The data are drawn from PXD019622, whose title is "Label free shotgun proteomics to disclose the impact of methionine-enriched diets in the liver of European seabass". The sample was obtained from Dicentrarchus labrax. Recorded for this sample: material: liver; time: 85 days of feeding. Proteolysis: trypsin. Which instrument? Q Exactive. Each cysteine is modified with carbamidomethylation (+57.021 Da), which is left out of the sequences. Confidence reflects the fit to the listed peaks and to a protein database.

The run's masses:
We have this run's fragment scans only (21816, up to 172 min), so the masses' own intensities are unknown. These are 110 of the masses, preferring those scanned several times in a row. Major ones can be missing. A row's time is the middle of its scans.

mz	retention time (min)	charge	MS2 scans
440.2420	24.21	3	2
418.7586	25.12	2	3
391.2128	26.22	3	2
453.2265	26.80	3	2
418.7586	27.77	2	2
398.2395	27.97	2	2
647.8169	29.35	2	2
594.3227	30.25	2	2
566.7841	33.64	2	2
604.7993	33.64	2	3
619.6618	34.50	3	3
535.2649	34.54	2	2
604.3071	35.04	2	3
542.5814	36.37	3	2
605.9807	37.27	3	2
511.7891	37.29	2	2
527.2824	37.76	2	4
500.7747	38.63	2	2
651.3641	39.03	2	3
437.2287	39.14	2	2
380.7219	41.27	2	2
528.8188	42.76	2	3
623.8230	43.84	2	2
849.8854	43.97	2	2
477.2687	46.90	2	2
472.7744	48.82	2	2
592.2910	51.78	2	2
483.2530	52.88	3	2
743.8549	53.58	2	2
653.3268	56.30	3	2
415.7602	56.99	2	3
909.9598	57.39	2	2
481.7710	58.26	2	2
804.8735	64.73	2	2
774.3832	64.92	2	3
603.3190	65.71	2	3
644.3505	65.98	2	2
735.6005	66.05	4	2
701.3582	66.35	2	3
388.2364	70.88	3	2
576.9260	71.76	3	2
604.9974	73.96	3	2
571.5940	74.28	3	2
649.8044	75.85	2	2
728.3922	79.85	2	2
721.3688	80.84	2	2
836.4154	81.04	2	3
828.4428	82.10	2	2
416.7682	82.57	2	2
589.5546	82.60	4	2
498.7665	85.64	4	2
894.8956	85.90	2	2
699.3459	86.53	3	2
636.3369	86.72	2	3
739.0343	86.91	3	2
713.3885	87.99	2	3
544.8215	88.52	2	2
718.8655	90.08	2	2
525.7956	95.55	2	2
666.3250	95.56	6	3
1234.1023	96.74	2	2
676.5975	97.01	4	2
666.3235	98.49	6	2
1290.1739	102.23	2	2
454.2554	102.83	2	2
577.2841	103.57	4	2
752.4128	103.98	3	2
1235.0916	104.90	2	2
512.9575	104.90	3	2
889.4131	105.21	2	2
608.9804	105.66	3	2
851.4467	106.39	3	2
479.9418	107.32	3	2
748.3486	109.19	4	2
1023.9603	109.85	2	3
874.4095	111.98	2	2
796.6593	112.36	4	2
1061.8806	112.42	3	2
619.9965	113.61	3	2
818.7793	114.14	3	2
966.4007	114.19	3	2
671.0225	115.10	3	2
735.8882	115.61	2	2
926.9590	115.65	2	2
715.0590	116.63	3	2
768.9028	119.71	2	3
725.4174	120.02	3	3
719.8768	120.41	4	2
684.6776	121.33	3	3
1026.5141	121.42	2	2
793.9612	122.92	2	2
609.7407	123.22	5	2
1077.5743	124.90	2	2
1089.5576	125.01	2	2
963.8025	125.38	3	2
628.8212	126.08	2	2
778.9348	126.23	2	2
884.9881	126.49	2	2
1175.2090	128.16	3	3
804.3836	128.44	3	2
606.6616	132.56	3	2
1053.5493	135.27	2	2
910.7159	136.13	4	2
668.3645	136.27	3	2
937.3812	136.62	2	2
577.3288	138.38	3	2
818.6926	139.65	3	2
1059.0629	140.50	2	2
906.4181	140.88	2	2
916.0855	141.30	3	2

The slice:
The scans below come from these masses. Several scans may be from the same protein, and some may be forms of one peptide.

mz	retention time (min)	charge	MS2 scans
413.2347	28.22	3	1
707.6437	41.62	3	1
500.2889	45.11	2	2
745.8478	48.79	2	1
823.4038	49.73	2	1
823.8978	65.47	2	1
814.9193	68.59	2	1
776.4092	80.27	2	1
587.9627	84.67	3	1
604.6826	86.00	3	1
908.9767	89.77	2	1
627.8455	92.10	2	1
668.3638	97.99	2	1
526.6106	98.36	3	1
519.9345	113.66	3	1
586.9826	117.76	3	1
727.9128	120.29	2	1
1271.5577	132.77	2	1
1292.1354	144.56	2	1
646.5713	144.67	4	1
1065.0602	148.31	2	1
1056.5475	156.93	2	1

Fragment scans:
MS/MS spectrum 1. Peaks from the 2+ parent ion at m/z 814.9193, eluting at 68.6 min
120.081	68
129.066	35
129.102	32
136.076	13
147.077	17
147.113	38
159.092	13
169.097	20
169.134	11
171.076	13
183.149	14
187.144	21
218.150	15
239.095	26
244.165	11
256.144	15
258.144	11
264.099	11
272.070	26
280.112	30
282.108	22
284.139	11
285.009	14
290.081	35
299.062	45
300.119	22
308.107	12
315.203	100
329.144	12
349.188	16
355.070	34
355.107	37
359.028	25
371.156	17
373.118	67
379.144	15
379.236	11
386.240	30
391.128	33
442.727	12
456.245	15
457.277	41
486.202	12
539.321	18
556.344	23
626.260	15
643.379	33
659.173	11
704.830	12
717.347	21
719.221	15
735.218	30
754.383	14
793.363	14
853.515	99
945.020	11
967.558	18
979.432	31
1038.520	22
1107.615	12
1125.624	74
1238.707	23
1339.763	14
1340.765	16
Assigned peaks: 147.11 y1 +K; 218.15 y2 +A; 315.20 y3 +P; 386.24 y4 +A; 457.28 y5 +A; 556.34 y6 +V; 643.38 y7 +S; 853.52 y9 +PI; 967.56 y10 +N; 1125.62 y12 +GT; 1238.71 y13 +L; 1339.76 y14 +T; 290.08 b2 +EC; 391.13 b3 +T; 129.10 y1-H2O; 539.32 y6-NH3; 1107.62 y12-H2O; 272.07 b2-H2O; 373.12 b3-H2O; 486.20 b4-H2O; 169.10 internal-AP; 258.14 internal-SVA; 1340.77 y14+i
Suggested sequence: ECTLGTNPISVAAPAK - 99%

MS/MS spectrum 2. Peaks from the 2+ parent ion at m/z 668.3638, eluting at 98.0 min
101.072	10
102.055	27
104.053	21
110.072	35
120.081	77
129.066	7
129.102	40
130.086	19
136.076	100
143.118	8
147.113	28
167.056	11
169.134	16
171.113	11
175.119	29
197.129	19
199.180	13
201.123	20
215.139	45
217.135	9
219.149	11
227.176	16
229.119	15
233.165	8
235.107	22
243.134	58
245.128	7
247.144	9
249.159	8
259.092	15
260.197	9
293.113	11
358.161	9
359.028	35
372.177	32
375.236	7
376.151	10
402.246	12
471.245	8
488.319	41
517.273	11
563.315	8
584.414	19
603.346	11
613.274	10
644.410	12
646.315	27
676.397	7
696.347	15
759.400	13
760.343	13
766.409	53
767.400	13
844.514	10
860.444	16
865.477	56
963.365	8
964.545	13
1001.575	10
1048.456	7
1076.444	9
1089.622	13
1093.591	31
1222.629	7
Assigned peaks: 175.12 y1 +R; 375.24 y3 +SI; 488.32 y4 +L; 603.35 y5 +D; 766.41 y6 +Y; 865.48 y7 +V; 964.55 y8 +V; 1093.59 y9 +E; 1222.63 y10 +E; 243.13 b2 +IE; 372.18 b3 +E; 471.25 b4 +V; 215.14 a2; 358.16 internal-EEV; 102.06 imm E; 136.08 imm Y
Suggested sequence: IEEVVYDLSIR - 99%

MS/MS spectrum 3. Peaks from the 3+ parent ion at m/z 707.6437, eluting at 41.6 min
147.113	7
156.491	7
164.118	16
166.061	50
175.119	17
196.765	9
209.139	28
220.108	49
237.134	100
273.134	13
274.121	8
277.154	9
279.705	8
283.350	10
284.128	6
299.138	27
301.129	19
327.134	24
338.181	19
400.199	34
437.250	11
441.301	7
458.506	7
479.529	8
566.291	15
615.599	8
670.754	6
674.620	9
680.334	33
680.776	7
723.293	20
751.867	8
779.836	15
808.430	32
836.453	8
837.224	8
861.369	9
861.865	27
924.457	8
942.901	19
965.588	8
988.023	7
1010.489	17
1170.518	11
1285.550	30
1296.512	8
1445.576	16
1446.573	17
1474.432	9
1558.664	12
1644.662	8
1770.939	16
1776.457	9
Assigned peaks: 175.12 y1 +R; 338.18 y2 +Y; 437.25 y3 +V; 566.29 y4 +E; 680.33 y5 +N; 808.43 y6 +K; 1010.49 y8 +SD; 1170.52 y9 +C; 1285.55 y10 +D; 1445.58 y11 +C; 723.29 y11(2+); 1558.66 y12 +L; 779.84 y12(2+); 861.37 y13(2+) +Y; 942.90 y14(2+) +Y; 674.62 y15(3+) +H; 237.13 b2 +VH; 400.20 b3 +Y; 209.14 a2; 273.13 internal-HY-CO; 274.12 internal-LC; 277.15 internal-YL; 299.14 internal-YY-CO; 301.13 internal-HY; 327.13 internal-YY; 1446.57 y11+i
Suggested sequence: VHYYLCDCSDKNEVYR - 99%

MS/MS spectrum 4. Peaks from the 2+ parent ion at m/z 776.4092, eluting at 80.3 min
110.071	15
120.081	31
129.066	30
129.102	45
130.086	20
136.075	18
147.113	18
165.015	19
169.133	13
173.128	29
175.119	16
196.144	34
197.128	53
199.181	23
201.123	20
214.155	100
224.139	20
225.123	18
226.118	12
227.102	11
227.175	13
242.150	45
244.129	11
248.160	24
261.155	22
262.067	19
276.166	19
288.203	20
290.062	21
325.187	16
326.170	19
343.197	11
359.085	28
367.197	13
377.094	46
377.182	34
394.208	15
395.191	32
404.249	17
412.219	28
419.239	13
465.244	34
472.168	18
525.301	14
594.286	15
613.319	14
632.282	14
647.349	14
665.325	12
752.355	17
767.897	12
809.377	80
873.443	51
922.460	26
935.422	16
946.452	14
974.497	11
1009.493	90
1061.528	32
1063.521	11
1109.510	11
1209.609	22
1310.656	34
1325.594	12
Assigned peaks: -
Suggested sequence: no confident match

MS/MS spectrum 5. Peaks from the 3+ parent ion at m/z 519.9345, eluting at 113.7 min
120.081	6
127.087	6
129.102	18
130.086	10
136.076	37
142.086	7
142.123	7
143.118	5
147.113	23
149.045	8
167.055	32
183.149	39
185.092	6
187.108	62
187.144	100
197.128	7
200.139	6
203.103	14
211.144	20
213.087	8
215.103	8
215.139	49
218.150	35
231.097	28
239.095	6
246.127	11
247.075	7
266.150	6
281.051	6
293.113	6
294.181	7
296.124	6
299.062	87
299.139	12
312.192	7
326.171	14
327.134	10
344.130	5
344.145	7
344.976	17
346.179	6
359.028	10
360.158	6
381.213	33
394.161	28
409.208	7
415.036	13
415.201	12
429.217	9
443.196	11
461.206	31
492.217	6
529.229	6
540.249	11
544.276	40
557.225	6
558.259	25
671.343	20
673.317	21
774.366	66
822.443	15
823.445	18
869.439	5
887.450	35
Assigned peaks: 147.11 y1 +K; 218.15 y2 +A; 381.21 y3 +Y; 544.28 y4 +Y; 673.32 y5 +E; 774.37 y6 +T; 887.45 y7 +I; 215.14 b2 +TL; 346.18 b3 +M; 461.21 b4 +D; 558.26 b5 +P; 671.34 b6 +I; 129.10 y1-H2O; 130.09 y1-NH3; 200.14 y2-H2O; 869.44 y7-H2O; 197.13 b2-H2O; 443.20 b4-H2O; 540.25 b5-H2O; 187.14 a2; 183.15 internal-PI-CO; 185.09 internal-DP-CO; 203.10 internal-TE-CO; 211.14 internal-PI; 213.09 internal-DP; 231.10 internal-TE; 247.08 internal-MD; 293.11 internal-EY; 299.14 internal-YY-CO; 326.17 internal-DPI; 327.13 internal-YY; 344.13 internal-MDP; 360.16 internal-LMD; 394.16 internal-TEY; 557.23 internal-TEYY; 136.08 imm Y
Suggested sequence: TLMDPIITEYYAK - 99%

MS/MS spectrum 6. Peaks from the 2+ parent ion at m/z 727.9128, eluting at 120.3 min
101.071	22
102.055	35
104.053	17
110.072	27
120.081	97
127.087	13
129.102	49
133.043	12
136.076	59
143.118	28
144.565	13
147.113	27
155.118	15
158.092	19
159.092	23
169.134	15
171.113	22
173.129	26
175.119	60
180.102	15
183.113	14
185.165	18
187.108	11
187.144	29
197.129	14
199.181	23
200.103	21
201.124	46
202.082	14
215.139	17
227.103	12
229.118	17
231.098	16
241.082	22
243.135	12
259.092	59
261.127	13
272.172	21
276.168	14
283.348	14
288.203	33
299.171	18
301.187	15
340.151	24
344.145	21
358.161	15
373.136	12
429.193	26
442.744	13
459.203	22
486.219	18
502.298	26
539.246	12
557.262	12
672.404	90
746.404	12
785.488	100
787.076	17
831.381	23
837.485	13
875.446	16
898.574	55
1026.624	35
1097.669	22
Assigned peaks: 175.12 y1 +R; 502.30 y4 +EVV; 672.40 y6 +GI; 785.49 y7 +L; 898.57 y8 +I; 1026.62 y9 +Q; 1097.67 y10 +A; 259.09 b2 +EE; 358.16 b3 +V; 557.26 b5 +AQ; 158.09 y1-NH3; 241.08 b2-H2O; 340.15 b3-H2O; 539.25 b5-H2O; 102.06 a1; 231.10 a2; 299.17 internal-VAQ; 101.07 imm Q
Suggested sequence: EEVAQILGIEVVR - 99%

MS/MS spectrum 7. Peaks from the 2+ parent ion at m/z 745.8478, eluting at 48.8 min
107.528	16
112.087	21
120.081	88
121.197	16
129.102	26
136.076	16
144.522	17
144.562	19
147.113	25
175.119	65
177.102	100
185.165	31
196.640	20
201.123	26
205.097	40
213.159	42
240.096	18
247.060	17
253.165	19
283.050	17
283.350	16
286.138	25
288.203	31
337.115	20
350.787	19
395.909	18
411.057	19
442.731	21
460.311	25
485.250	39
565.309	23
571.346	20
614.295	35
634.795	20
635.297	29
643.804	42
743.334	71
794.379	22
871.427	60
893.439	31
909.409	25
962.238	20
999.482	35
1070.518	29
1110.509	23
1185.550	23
Assigned peaks: 175.12 y1 +R; 485.25 y3 +YF; 614.30 y4 +E; 743.33 y5 +E; 871.43 y6 +K; 999.48 y7 +Q; 1070.52 y8 +A; 1185.55 y9 +D; 643.80 y10(2+) +T; 205.10 b2 +GF; 634.80 y10-H2O(2+); 635.30 y10-NH3(2+); 177.10 a2; 112.09 imm R-NH3; 120.08 imm F; 136.08 imm Y
Suggested sequence: GFTDAQKEEYFR - 99%

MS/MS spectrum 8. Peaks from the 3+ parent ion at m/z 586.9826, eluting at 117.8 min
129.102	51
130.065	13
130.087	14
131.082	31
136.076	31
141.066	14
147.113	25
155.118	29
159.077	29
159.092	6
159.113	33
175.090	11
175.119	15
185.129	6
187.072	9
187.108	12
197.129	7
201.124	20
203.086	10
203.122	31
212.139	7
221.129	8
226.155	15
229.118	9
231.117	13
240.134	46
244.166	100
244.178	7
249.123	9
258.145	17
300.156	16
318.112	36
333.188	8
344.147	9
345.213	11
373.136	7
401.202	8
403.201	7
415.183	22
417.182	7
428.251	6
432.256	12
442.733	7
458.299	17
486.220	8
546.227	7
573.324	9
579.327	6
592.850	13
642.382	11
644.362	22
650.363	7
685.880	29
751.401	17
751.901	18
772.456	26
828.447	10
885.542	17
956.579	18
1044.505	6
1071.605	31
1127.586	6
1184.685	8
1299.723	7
Assigned peaks: 147.11 y1 +K; 244.17 y2 +P; 345.21 y3 +T; 458.30 y4 +I; 573.32 y5 +D; 644.36 y6 +A; 772.46 y7 +K; 885.54 y8 +L; 956.58 y9 +A; 1071.61 y10 +D; 1184.69 y11 +I; 592.85 y11(2+); 1299.72 y12 +D; 650.36 y12(2+); 685.88 y13(2+) +A; 751.40 y14(2+) +M; 159.08 b2 +AS; 258.15 b3 +V; 129.10 y1-H2O; 130.09 y1-NH3; 226.16 y2-H2O; 141.07 b2-H2O; 240.13 b3-H2O; 131.08 a2; 159.11 internal-SV-CO; 175.09 internal-MA-CO; 185.13 internal-AL; 187.07 internal-AD; 187.11 internal-SV; 201.12 internal-DI-CO; 203.09 internal-MA; 203.12 internal-VM-CO; 229.12 internal-DI; 231.12 internal-VM; 300.16 internal-ADI; 318.11 internal-MAD; 344.15 internal-DID; 401.20 internal-ADIT; 415.18 internal-ADID; 417.18 internal-VMAD; 428.25 internal-DALK; 751.90 y14(2+)+i
Suggested sequence: ASVMADIDALKADITPK - 99%

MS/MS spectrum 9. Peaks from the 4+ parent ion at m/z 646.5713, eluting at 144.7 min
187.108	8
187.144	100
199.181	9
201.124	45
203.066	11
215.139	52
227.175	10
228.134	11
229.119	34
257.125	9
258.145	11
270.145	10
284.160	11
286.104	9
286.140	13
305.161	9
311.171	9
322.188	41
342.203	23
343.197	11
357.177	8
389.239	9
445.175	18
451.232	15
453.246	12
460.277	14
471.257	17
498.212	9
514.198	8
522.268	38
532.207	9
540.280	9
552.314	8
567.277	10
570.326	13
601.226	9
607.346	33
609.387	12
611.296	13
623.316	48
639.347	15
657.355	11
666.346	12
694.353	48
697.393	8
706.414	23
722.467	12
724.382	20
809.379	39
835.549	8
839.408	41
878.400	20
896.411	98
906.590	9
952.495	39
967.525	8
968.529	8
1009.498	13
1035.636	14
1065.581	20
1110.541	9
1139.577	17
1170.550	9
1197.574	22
Assigned peaks: 322.19 y2 +FR; 451.23 y3 +E; 522.27 y4 +A; 623.32 y5 +T; 694.35 y6 +A; 809.38 y7 +D; 896.41 y8 +S; 1009.50 y9 +I; 1110.54 y10 +T; 1197.57 y11 +S; 215.14 b2 +TL; 343.20 b3 +Q; 471.26 b5 +GA; 570.33 b6 +V; 657.36 b7 +S; 305.16 y2-NH3; 878.40 y8-H2O; 453.25 b5-H2O; 552.31 b6-H2O; 639.35 b7-H2O; 1170.55 b12-H2O; 187.14 a2; 187.11 internal-VS; 201.12 internal-IS; 203.07 internal-DS; 228.13 internal-GAV; 257.13 internal-QGA; 258.15 internal-AVS; 284.16 internal-VSP; 445.18 internal-PMTD; 532.21 internal-PMTDS
Suggested sequence: TLQGAVSPMTDSVVSTISDATAEFR - 99%

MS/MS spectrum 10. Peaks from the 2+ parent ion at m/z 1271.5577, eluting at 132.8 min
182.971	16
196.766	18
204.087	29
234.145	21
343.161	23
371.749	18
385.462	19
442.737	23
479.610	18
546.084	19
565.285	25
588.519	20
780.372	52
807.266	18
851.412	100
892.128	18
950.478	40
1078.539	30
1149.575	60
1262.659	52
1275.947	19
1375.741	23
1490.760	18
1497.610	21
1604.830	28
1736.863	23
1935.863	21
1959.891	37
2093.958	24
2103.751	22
Assigned peaks: 234.15 y2 +SK; 565.29 y5 +TET; 780.37 y7 +TN; 851.41 y8 +A; 950.48 y9 +V; 1078.54 y10 +Q; 1149.58 y11 +A; 1262.66 y12 +L; 1375.74 y13 +I; 1490.76 y14 +D; 1604.83 y15 +N; 807.27 b8; 343.16 internal-NDI
Suggested sequence: SDDDSSEAMNDILAQVATNTETSK - 99%

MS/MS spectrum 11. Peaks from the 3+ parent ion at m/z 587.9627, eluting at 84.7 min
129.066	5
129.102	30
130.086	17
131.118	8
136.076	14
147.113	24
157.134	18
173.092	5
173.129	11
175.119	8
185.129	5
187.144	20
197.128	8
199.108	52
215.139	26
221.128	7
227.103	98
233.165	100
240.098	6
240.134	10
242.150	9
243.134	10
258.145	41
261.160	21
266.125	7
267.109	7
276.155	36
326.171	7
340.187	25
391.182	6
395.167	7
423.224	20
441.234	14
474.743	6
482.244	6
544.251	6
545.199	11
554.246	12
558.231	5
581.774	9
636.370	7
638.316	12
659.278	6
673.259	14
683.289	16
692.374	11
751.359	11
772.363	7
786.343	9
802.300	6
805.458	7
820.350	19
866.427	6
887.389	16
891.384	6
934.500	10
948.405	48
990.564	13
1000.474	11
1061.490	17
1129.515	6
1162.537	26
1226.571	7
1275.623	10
Assigned peaks: 147.11 y1 +K; 276.16 y2 +E; 391.18 y3 +D; 554.25 y4 +Y; 683.29 y5 +E; 820.35 y6 +H; 891.38 y7 +A; 948.41 y8 +G; 1061.49 y9 +I; 1162.54 y10 +T; 581.77 y10(2+); 1275.62 y11 +I; 638.32 y11(2+); 751.36 y13(2+) +PE; 261.16 b2 +FL; 129.10 y1-H2O; 130.09 y1-NH3; 258.15 y2-H2O; 233.17 a2; 129.07 internal-GA; 187.14 internal-IT-CO; 197.13 internal-IT-H2O; 199.11 internal-PE-CO; 215.14 internal-IT; 227.10 internal-PE; 242.15 internal-IGA; 243.13 internal-EI; 266.13 internal-GAH; 267.11 internal-HE; 340.19 internal-LPE; 395.17 internal-GAHE; 441.23 internal-PEIT; 545.20 internal-HEYD; 136.08 imm Y
Suggested sequence: FLPEITIGAHEYDEK - 99%

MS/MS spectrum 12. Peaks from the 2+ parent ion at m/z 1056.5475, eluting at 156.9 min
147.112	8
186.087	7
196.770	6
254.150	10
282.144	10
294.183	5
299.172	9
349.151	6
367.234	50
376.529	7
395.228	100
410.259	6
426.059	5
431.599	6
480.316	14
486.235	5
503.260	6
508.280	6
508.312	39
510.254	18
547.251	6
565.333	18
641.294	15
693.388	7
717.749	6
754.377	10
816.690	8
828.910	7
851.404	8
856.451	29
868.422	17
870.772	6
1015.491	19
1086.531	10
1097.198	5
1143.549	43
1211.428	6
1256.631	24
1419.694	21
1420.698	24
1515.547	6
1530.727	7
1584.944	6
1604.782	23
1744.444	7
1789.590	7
Assigned peaks: 147.11 y1 +K; 294.18 y2 +F; 510.25 y4 +DT; 641.29 y5 +M; 754.38 y6 +L; 868.42 y7 +N; 1015.49 y8 +F; 1086.53 y9 +A; 1143.55 y10 +G; 1256.63 y11 +L; 1419.69 y12 +Y; 1604.78 y14 +GQ; 282.14 b3 +(pyro)-QGI; 395.23 b4 +L; 508.31 b5 +L; 565.33 b6 +G; 693.39 b7 +Q; 856.45 b8 +Y; 1530.73 y13-NH3; 254.15 a3; 367.23 a4; 480.32 a5; 186.09 internal-GQ; 299.17 internal-LGQ; 349.15 internal-GQY; 1420.70 y12+i
Suggested sequence: (pyro)-QGILLGQYLGAFNLMDTFK - 99%

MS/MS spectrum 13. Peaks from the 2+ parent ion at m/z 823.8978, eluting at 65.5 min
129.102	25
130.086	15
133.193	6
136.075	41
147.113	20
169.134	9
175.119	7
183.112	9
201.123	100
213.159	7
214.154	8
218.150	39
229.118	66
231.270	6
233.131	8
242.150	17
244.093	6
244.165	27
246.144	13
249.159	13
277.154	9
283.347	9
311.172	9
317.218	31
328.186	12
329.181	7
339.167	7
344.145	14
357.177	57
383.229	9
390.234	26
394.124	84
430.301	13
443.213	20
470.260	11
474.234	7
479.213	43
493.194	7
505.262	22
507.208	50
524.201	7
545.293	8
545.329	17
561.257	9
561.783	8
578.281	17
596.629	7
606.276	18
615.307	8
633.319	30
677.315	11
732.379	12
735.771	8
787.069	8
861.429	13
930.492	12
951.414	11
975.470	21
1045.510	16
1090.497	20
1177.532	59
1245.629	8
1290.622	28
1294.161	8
Assigned peaks: 147.11 y1 +K; 390.23 y4 +SGV; 505.26 y5 +D; 633.32 y6 +Q; 861.43 y8 +EV; 975.47 y9 +N; 1090.50 y10 +D; 1177.53 y11 +S; 1290.62 y12 +L; 229.12 b2 +DL; 357.18 b3 +Q; 470.26 b4 +L; 129.10 y1-H2O; 130.09 y1-NH3; 615.31 y6-H2O; 339.17 b3-H2O; 201.12 a2; 329.18 a3; 214.15 internal-LQ-CO; 242.15 internal-LQ; 244.09 internal-NE
Suggested sequence: DLQLSDNEVQDSGVK - 99%

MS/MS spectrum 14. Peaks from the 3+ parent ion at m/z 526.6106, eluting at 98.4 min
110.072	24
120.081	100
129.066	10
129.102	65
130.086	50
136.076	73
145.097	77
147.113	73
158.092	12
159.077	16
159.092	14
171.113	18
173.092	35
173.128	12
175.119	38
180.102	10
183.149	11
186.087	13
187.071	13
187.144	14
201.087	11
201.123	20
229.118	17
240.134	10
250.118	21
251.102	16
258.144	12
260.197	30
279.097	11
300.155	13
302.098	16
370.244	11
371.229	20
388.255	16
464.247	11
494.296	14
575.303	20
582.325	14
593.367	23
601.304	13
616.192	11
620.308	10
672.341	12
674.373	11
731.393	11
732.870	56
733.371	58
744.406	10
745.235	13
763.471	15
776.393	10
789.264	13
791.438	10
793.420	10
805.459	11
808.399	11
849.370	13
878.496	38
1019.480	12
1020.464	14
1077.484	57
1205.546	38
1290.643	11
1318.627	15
Assigned peaks: 147.11 y1 +K; 260.20 y2 +L; 388.26 y3 +Q; 731.39 y6 +DLD; 582.33 y9(2+) +YIR; 732.87 y12(2+) +GED; 171.11 b2 +IG; 300.16 b3 +E; 1318.63 b11; 129.10 y1-H2O; 130.09 y1-NH3; 370.24 y3-H2O; 371.23 y3-NH3; 302.10 internal-GED; 136.08 imm Y; 733.37 y12(2+)+i
Suggested sequence: IGEDYIRDLDQLK - 98%

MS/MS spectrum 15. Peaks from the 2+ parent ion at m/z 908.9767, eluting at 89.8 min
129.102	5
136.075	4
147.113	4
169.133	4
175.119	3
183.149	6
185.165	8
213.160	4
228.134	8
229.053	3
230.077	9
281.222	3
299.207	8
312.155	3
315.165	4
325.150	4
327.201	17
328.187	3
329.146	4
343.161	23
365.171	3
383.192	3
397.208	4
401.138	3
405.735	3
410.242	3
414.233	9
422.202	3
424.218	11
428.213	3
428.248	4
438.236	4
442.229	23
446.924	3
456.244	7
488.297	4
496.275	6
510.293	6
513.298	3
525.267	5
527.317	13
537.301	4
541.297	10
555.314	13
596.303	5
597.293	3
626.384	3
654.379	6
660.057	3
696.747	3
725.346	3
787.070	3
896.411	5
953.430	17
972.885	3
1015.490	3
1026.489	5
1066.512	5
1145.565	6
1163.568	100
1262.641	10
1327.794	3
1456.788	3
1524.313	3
Assigned peaks: 147.11 y1 +K; 424.22 y4 +GGY; 525.27 y5 +T; 596.30 y6 +A; 725.35 y7 +E; 896.41 y9 +GN; 953.43 y10 +G; 1066.51 y11 +I; 1163.57 y12 +P; 1262.64 y13 +V; 213.16 b2 +VL; 328.19 b3 +D; 442.23 b5 +GG; 555.31 b6 +L; 654.38 b7 +V; 129.10 y1-H2O; 1145.57 y12-H2O; 537.30 b6-H2O; 185.17 a2; 414.23 a5; 527.32 a6; 626.38 a7; 228.13 internal-GGL; 230.08 internal-DGG; 327.20 internal-GGLV; 343.16 internal-LDGG; 136.08 imm Y
Suggested sequence: VLDGGLVPIGGNEATGGYK - 99%

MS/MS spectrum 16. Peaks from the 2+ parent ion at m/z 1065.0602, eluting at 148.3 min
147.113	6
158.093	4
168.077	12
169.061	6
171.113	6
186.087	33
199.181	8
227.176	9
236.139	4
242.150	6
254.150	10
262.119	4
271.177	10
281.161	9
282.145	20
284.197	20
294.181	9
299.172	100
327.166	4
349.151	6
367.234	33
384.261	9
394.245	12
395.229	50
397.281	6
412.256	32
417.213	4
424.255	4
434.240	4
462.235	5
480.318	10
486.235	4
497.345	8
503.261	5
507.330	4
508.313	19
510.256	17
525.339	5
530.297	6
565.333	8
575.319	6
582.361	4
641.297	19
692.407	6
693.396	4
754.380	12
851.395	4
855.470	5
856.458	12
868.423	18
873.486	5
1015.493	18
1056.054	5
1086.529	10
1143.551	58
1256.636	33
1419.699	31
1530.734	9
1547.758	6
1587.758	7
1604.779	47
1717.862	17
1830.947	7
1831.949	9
Relative to scan 12, this peptide measures about 17.03 Da heavier. The peaks in common include that scan's y6, y7, y8, y9, y10, y11, y12 and y14. Shifted by that mass: scan 12's b3 to 299.17, b4 to 412.26, b5 to 525.34, b6 to 582.36, b8 to 873.49.
Assigned peaks: 147.11 y1 +K; 294.18 y2 +F; 395.23 y3 +T; 510.26 y4 +D; 641.30 y5 +M; 754.38 y6 +L; 868.42 y7 +N; 1015.49 y8 +F; 1086.53 y9 +A; 1143.55 y10 +G; 1256.64 y11 +L; 1419.70 y12 +Y; 1547.76 y13 +Q; 1604.78 y14 +G; 1717.86 y15 +L; 1830.95 y16 +L; 186.09 b2 +QG; 299.17 b3 +I; 412.26 b4 +L; 525.34 b5 +L; 582.36 b6 +G; 873.49 b8 +QY; 851.40 y7-NH3; 1530.73 y13-NH3; 1587.76 y14-NH3; 168.08 b2-H2O; 169.06 b2-NH3; 281.16 b3-H2O; 282.15 b3-NH3; 394.25 b4-H2O; 507.33 b5-H2O; 508.31 b5-NH3; 565.33 b6-NH3; 692.41 b7-H2O; 693.40 b7-NH3; 855.47 b8-H2O; 856.46 b8-NH3; 158.09 a2; 271.18 a3; 384.26 a4; 497.35 a5; 1056.05 p-H2O(2+); 171.11 internal-GI; 199.18 internal-IL-CO; 227.18 internal-IL; 242.15 internal-LGA; 262.12 internal-FN; 284.20 internal-GIL; 349.15 internal-GQY; 397.28 internal-GILL; 462.24 internal-LGQY; 1831.95 y16+i
Suggested sequence: QGILLGQYLGAFNLMDTFK - 99%

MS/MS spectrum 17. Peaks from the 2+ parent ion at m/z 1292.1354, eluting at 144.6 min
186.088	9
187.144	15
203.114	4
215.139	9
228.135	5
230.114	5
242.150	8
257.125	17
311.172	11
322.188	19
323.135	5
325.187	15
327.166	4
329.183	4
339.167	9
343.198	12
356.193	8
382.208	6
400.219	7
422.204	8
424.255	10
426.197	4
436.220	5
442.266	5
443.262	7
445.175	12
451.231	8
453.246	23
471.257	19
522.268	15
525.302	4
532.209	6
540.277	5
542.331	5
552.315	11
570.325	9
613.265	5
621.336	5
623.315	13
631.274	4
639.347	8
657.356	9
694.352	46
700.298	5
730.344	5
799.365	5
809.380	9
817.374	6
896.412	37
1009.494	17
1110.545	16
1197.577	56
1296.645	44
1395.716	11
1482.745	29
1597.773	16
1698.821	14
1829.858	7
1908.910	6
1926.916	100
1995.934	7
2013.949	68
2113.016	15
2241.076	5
Same neutral mass as scan 9, in a different charge state and at about the same time. Shared peaks include scan 9's y4, y5, y6, y7, y8, y9, y10 and y11.
Assigned peaks: 322.19 y2 +FR; 451.23 y3 +E; 522.27 y4 +A; 623.32 y5 +T; 694.35 y6 +A; 809.38 y7 +D; 896.41 y8 +S; 1009.49 y9 +I; 1110.55 y10 +T; 1197.58 y11 +S; 1296.65 y12 +V; 1395.72 y13 +V; 1482.75 y14 +S; 1597.77 y15 +D; 1698.82 y16 +T; 1829.86 y17 +M; 1926.92 y18 +P; 2013.95 y19 +S; 2113.02 y20 +V; 2241.08 y22 +GA; 215.14 b2 +TL; 343.20 b3 +Q; 400.22 b4 +G; 471.26 b5 +A; 570.33 b6 +V; 657.36 b7 +S; 1908.91 y18-H2O; 1995.93 y19-H2O; 325.19 b3-H2O; 382.21 b4-H2O; 453.25 b5-H2O; 552.32 b6-H2O; 639.35 b7-H2O; 187.14 a2; 443.26 a5; 542.33 a6; 186.09 internal-QG; 228.14 internal-GAV; 242.15 internal-LQ; 257.13 internal-QGA; 356.19 internal-QGAV; 445.18 internal-PMTD; 532.21 internal-PMTDS; 631.27 internal-PMTDSV
Suggested sequence: TLQGAVSPMTDSVVSTISDATAEFR - 99%

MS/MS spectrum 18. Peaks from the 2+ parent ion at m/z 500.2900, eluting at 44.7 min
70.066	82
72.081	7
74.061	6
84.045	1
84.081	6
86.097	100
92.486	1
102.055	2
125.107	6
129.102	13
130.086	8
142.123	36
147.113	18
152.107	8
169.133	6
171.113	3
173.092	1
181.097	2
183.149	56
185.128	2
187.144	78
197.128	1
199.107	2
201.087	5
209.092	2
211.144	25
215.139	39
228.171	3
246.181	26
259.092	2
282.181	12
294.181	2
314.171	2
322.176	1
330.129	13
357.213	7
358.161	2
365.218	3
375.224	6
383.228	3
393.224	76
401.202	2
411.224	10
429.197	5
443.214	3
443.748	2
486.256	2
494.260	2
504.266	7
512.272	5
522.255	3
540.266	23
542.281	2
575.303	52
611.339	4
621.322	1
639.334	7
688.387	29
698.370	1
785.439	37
Assigned peaks: 147.11 y1 +K; 246.18 y2 +V; 375.22 y3 +E; 504.27 y4 +E; 575.30 y5 +A; 688.39 y6 +L; 785.44 y7 +P; 393.22 y7(2+); 443.75 y8(2+) +T; 215.14 b2 +IT; 129.10 y1-H2O; 130.09 y1-NH3; 228.17 y2-H2O; 357.21 y3-H2O; 486.26 y4-H2O; 197.13 b2-H2O; 294.18 b3-H2O; 187.14 a2; 171.11 internal-TP-CO; 173.09 internal-AE-CO; 181.10 internal-TP-H2O; 183.15 internal-PL-CO; 185.13 internal-LA; 199.11 internal-TP; 201.09 internal-AE; 211.14 internal-PL; 259.09 internal-EE; 282.18 internal-PLA; 314.17 internal-LAE; 330.13 internal-AEE; 358.16 internal-EEV; 383.23 internal-TPLA; 411.22 internal-PLAE; 429.20 internal-AEEV; 443.21 internal-LAEE; 540.27 internal-PLAEE; 639.33 internal-PLAEEV; 70.07 imm P; 72.08 imm V; 74.06 imm T; 84.05 imm E-H2O; 84.08 imm K-NH3; 86.10 imm L/I; 102.06 imm E
Suggested sequence: ITPLAEEVK - 99%

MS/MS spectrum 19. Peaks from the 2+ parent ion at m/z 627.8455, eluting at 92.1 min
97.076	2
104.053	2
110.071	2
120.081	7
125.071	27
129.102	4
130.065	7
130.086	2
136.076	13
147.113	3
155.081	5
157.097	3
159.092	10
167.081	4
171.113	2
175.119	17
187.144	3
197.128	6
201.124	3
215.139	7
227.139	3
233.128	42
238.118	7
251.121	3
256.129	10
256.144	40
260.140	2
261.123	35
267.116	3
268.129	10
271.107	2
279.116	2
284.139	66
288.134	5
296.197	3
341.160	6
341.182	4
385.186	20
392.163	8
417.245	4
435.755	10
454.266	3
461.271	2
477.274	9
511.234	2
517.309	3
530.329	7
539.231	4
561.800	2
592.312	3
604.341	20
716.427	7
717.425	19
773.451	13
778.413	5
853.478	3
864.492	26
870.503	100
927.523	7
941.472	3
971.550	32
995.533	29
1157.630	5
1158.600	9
Assigned peaks: 147.11 y1 +K; 461.27 y5; 592.31 y6 +M; 778.41 y8 +SV; 941.47 y9 +Y; 215.14 b2 +IT; 477.27 b4 +VY; 129.10 y1-H2O; 130.09 y1-NH3; 197.13 b2-H2O; 296.20 b3-H2O; 187.14 a2; 104.05 imm M; 136.08 imm Y
Suggested sequence: ITVYSVMGGSLK - 90%

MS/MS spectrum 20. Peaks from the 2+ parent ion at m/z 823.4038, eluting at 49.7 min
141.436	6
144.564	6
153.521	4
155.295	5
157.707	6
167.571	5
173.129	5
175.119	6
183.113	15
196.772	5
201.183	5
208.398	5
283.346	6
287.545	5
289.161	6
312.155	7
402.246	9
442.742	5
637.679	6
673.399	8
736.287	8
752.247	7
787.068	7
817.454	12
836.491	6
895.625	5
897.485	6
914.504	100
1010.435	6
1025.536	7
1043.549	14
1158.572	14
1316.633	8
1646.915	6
Assigned peaks: 175.12 y1 +R; 289.16 y2 +N; 402.25 y3 +L; 673.40 y6 +GTL; 817.45 y8 +GS; 914.50 y9 +P; 1043.55 y10 +E; 1158.57 y11 +D; 1316.63 y13 +GT; 897.49 y9-NH3; 1025.54 y10-H2O; 183.11 b2-H2O; 312.16 b3-H2O; 173.13 a2
Suggested sequence: VTEGTDEPGSGTLLNR - 99%

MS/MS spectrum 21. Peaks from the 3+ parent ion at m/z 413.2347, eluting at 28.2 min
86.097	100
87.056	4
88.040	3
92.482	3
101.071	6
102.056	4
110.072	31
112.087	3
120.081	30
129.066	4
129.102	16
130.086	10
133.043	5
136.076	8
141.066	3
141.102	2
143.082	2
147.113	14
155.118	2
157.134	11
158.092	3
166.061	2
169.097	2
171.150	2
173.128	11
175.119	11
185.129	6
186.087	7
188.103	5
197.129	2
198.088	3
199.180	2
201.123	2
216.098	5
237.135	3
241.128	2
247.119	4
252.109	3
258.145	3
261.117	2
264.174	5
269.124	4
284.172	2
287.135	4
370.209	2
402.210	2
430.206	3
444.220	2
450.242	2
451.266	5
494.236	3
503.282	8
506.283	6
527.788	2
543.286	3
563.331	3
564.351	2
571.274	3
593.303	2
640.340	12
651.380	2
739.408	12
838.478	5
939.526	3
Assigned peaks: 147.11 y1 +K; 503.28 y4 +NLE; 640.34 y5 +H; 739.41 y6 +V; 370.21 y6(2+); 838.48 y7 +V; 939.53 y8 +T; 185.13 b2 +IA; 129.10 y1-H2O; 130.09 y1-NH3; 258.15 y2-H2O; 157.13 a2; 158.09 internal-AN-CO; 173.13 internal-TV-CO; 186.09 internal-AN; 188.10 internal-NT-CO; 198.09 internal-NT-H2O; 201.12 internal-TV; 216.10 internal-NT; 237.14 internal-VH; 252.11 internal-HN; 269.12 internal-ANT-H2O; 287.14 internal-ANT; 450.24 internal-VVHN; 494.24 internal-HNLE; 86.10 imm L/I; 87.06 imm N; 102.06 imm E; 110.07 imm H
Suggested sequence: IANTVVHNLEK - 99%

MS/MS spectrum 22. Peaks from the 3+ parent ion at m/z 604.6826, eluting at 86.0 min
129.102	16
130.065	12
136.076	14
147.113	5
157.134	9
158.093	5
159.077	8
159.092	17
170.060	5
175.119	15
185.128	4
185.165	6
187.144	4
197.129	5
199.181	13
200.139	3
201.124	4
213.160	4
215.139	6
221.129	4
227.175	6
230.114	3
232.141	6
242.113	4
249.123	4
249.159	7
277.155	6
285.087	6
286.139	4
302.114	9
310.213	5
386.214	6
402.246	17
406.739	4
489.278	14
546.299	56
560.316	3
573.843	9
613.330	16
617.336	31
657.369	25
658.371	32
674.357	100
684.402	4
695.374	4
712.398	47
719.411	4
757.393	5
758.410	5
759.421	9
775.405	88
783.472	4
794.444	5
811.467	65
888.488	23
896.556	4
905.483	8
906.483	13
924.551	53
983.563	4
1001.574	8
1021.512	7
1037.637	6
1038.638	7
Assigned peaks: 175.12 y1 +R; 232.14 y2 +G; 402.25 y4 +GI; 489.28 y5 +S; 546.30 y6 +G; 617.34 y7 +A; 674.36 y8 +G; 775.41 y9 +T; 888.49 y10 +I; 1001.57 y11 +L; 613.33 b6; 712.40 b7 +V; 811.47 b8 +V; 924.55 b9 +L; 1037.64 b10 +I; 158.09 y1-NH3; 757.39 y9-H2O; 983.56 y11-H2O; 695.37 b7-NH3; 794.44 b8-NH3; 684.40 a7; 783.47 a8; 896.56 a9; 157.13 internal-IA-CO; 159.08 internal-TG; 185.13 internal-IA; 185.17 internal-VL-CO; 187.14 internal-IT-CO; 197.13 internal-IT-H2O; 199.18 internal-LI-CO; 213.16 internal-VL; 215.14 internal-IT; 227.18 internal-LI; 230.11 internal-TGA; 286.14 internal-GEV; 1038.64 b10+i
Suggested sequence: KNIAGEVVLITGAGSGIGR - 99%

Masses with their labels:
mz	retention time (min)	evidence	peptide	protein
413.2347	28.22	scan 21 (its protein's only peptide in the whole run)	IANTVVHNLEK	ppp6r2b (rests on one peptide)
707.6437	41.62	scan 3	VHYYLCDCSDKNEVYR	Epidermal retinal dehydrogenase 2 (A0A8P4K722)
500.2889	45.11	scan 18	ITPLAEEVK	Apolipoprotein A-I (A0A8P4GDQ8)
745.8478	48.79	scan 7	GFTDAQKEEYFR	NACHT, LRR and PYD domains-containing protein 12 (A0A8C4HEG7)
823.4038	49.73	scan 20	VTEGTDEPGSGTLLNR	a variant or close relative of NACHT, LRR and PYD domains-containing protein 12 (A0A8C4HEG7)
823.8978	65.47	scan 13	DLQLSDNEVQDSGVK	a variant or close relative of NACHT, LRR and PYD domains-containing protein 12 (A0A8C4HEG7)
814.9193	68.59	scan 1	ECTLGTNPISVAAPAK	Malate dehydrogenase (A0A8C4IFI1)
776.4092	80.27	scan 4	unlabelled	-
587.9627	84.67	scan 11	FLPEITIGAHEYDEK	ndufa10
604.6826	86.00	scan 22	KNIAGEVVLITGAGSGIGR	Epidermal retinal dehydrogenase 2 (A0A8P4K722)
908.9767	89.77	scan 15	VLDGGLVPIGGNEATGGYK	Malate dehydrogenase (A0A8C4IFI1)
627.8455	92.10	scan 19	ITVYSVMGGSLK	SEC31A
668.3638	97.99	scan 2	IEEVVYDLSIR	tsn
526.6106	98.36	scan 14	IGEDYIRDLDQLK	sf1
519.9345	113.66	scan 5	TLMDPIITEYYAK	Apolipoprotein A-I (A0A8P4GDQ8)
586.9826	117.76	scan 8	ASVMADIDALKADITPK	Apolipoprotein A-I (A0A8P4GDQ8)
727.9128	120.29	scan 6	EEVAQILGIEVVR	tsn
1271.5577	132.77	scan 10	SDDDSSEAMNDILAQVATNTETSK	ap1g1
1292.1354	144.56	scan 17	TLQGAVSPMTDSVVSTISDATAEFR	Apolipoprotein A-I (A0A8P4GDQ8)
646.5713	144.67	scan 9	TLQGAVSPMTDSVVSTISDATAEFR	Apolipoprotein A-I (A0A8P4GDQ8)
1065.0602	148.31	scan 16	QGILLGQYLGAFNLMDTFK	Epidermal retinal dehydrogenase 2 (A0A8P4K722)
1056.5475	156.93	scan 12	(pyro)-QGILLGQYLGAFNLMDTFK	Epidermal retinal dehydrogenase 2 (A0A8P4K722)

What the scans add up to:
- Scans 1 and 15: 2 peptides of Malate dehydrogenase (LOC127352788, A0A8C4IFI1). These scans cover residues 154-169 and 217-235 of its 361 residues.
- Scans 2 and 6: 2 peptides of Translin (tsn, A0A8P4GM56). These scans cover residues 117-129 and 205-215 of its 235 residues.
- Scans 3, 12, 16 and 22: 3 peptides of Epidermal retinal dehydrogenase 2 (LOC127370060, A0A8P4K722). These scans cover residues 32-50, 88-103 and 281-299 of its 306 residues.
- Scans 5, 8, 9, 17 and 18: 4 peptides of Apolipoprotein A-I (LOC127362115, A0A8P4GDQ8). These scans cover residues 79-120, 137-149 and 238-246 of its 263 residues.
- Scans 7, 13 and 20: 3 peptides of NACHT, LRR and PYD domains-containing protein 12 (A0A8C4HEG7) or of its close relatives.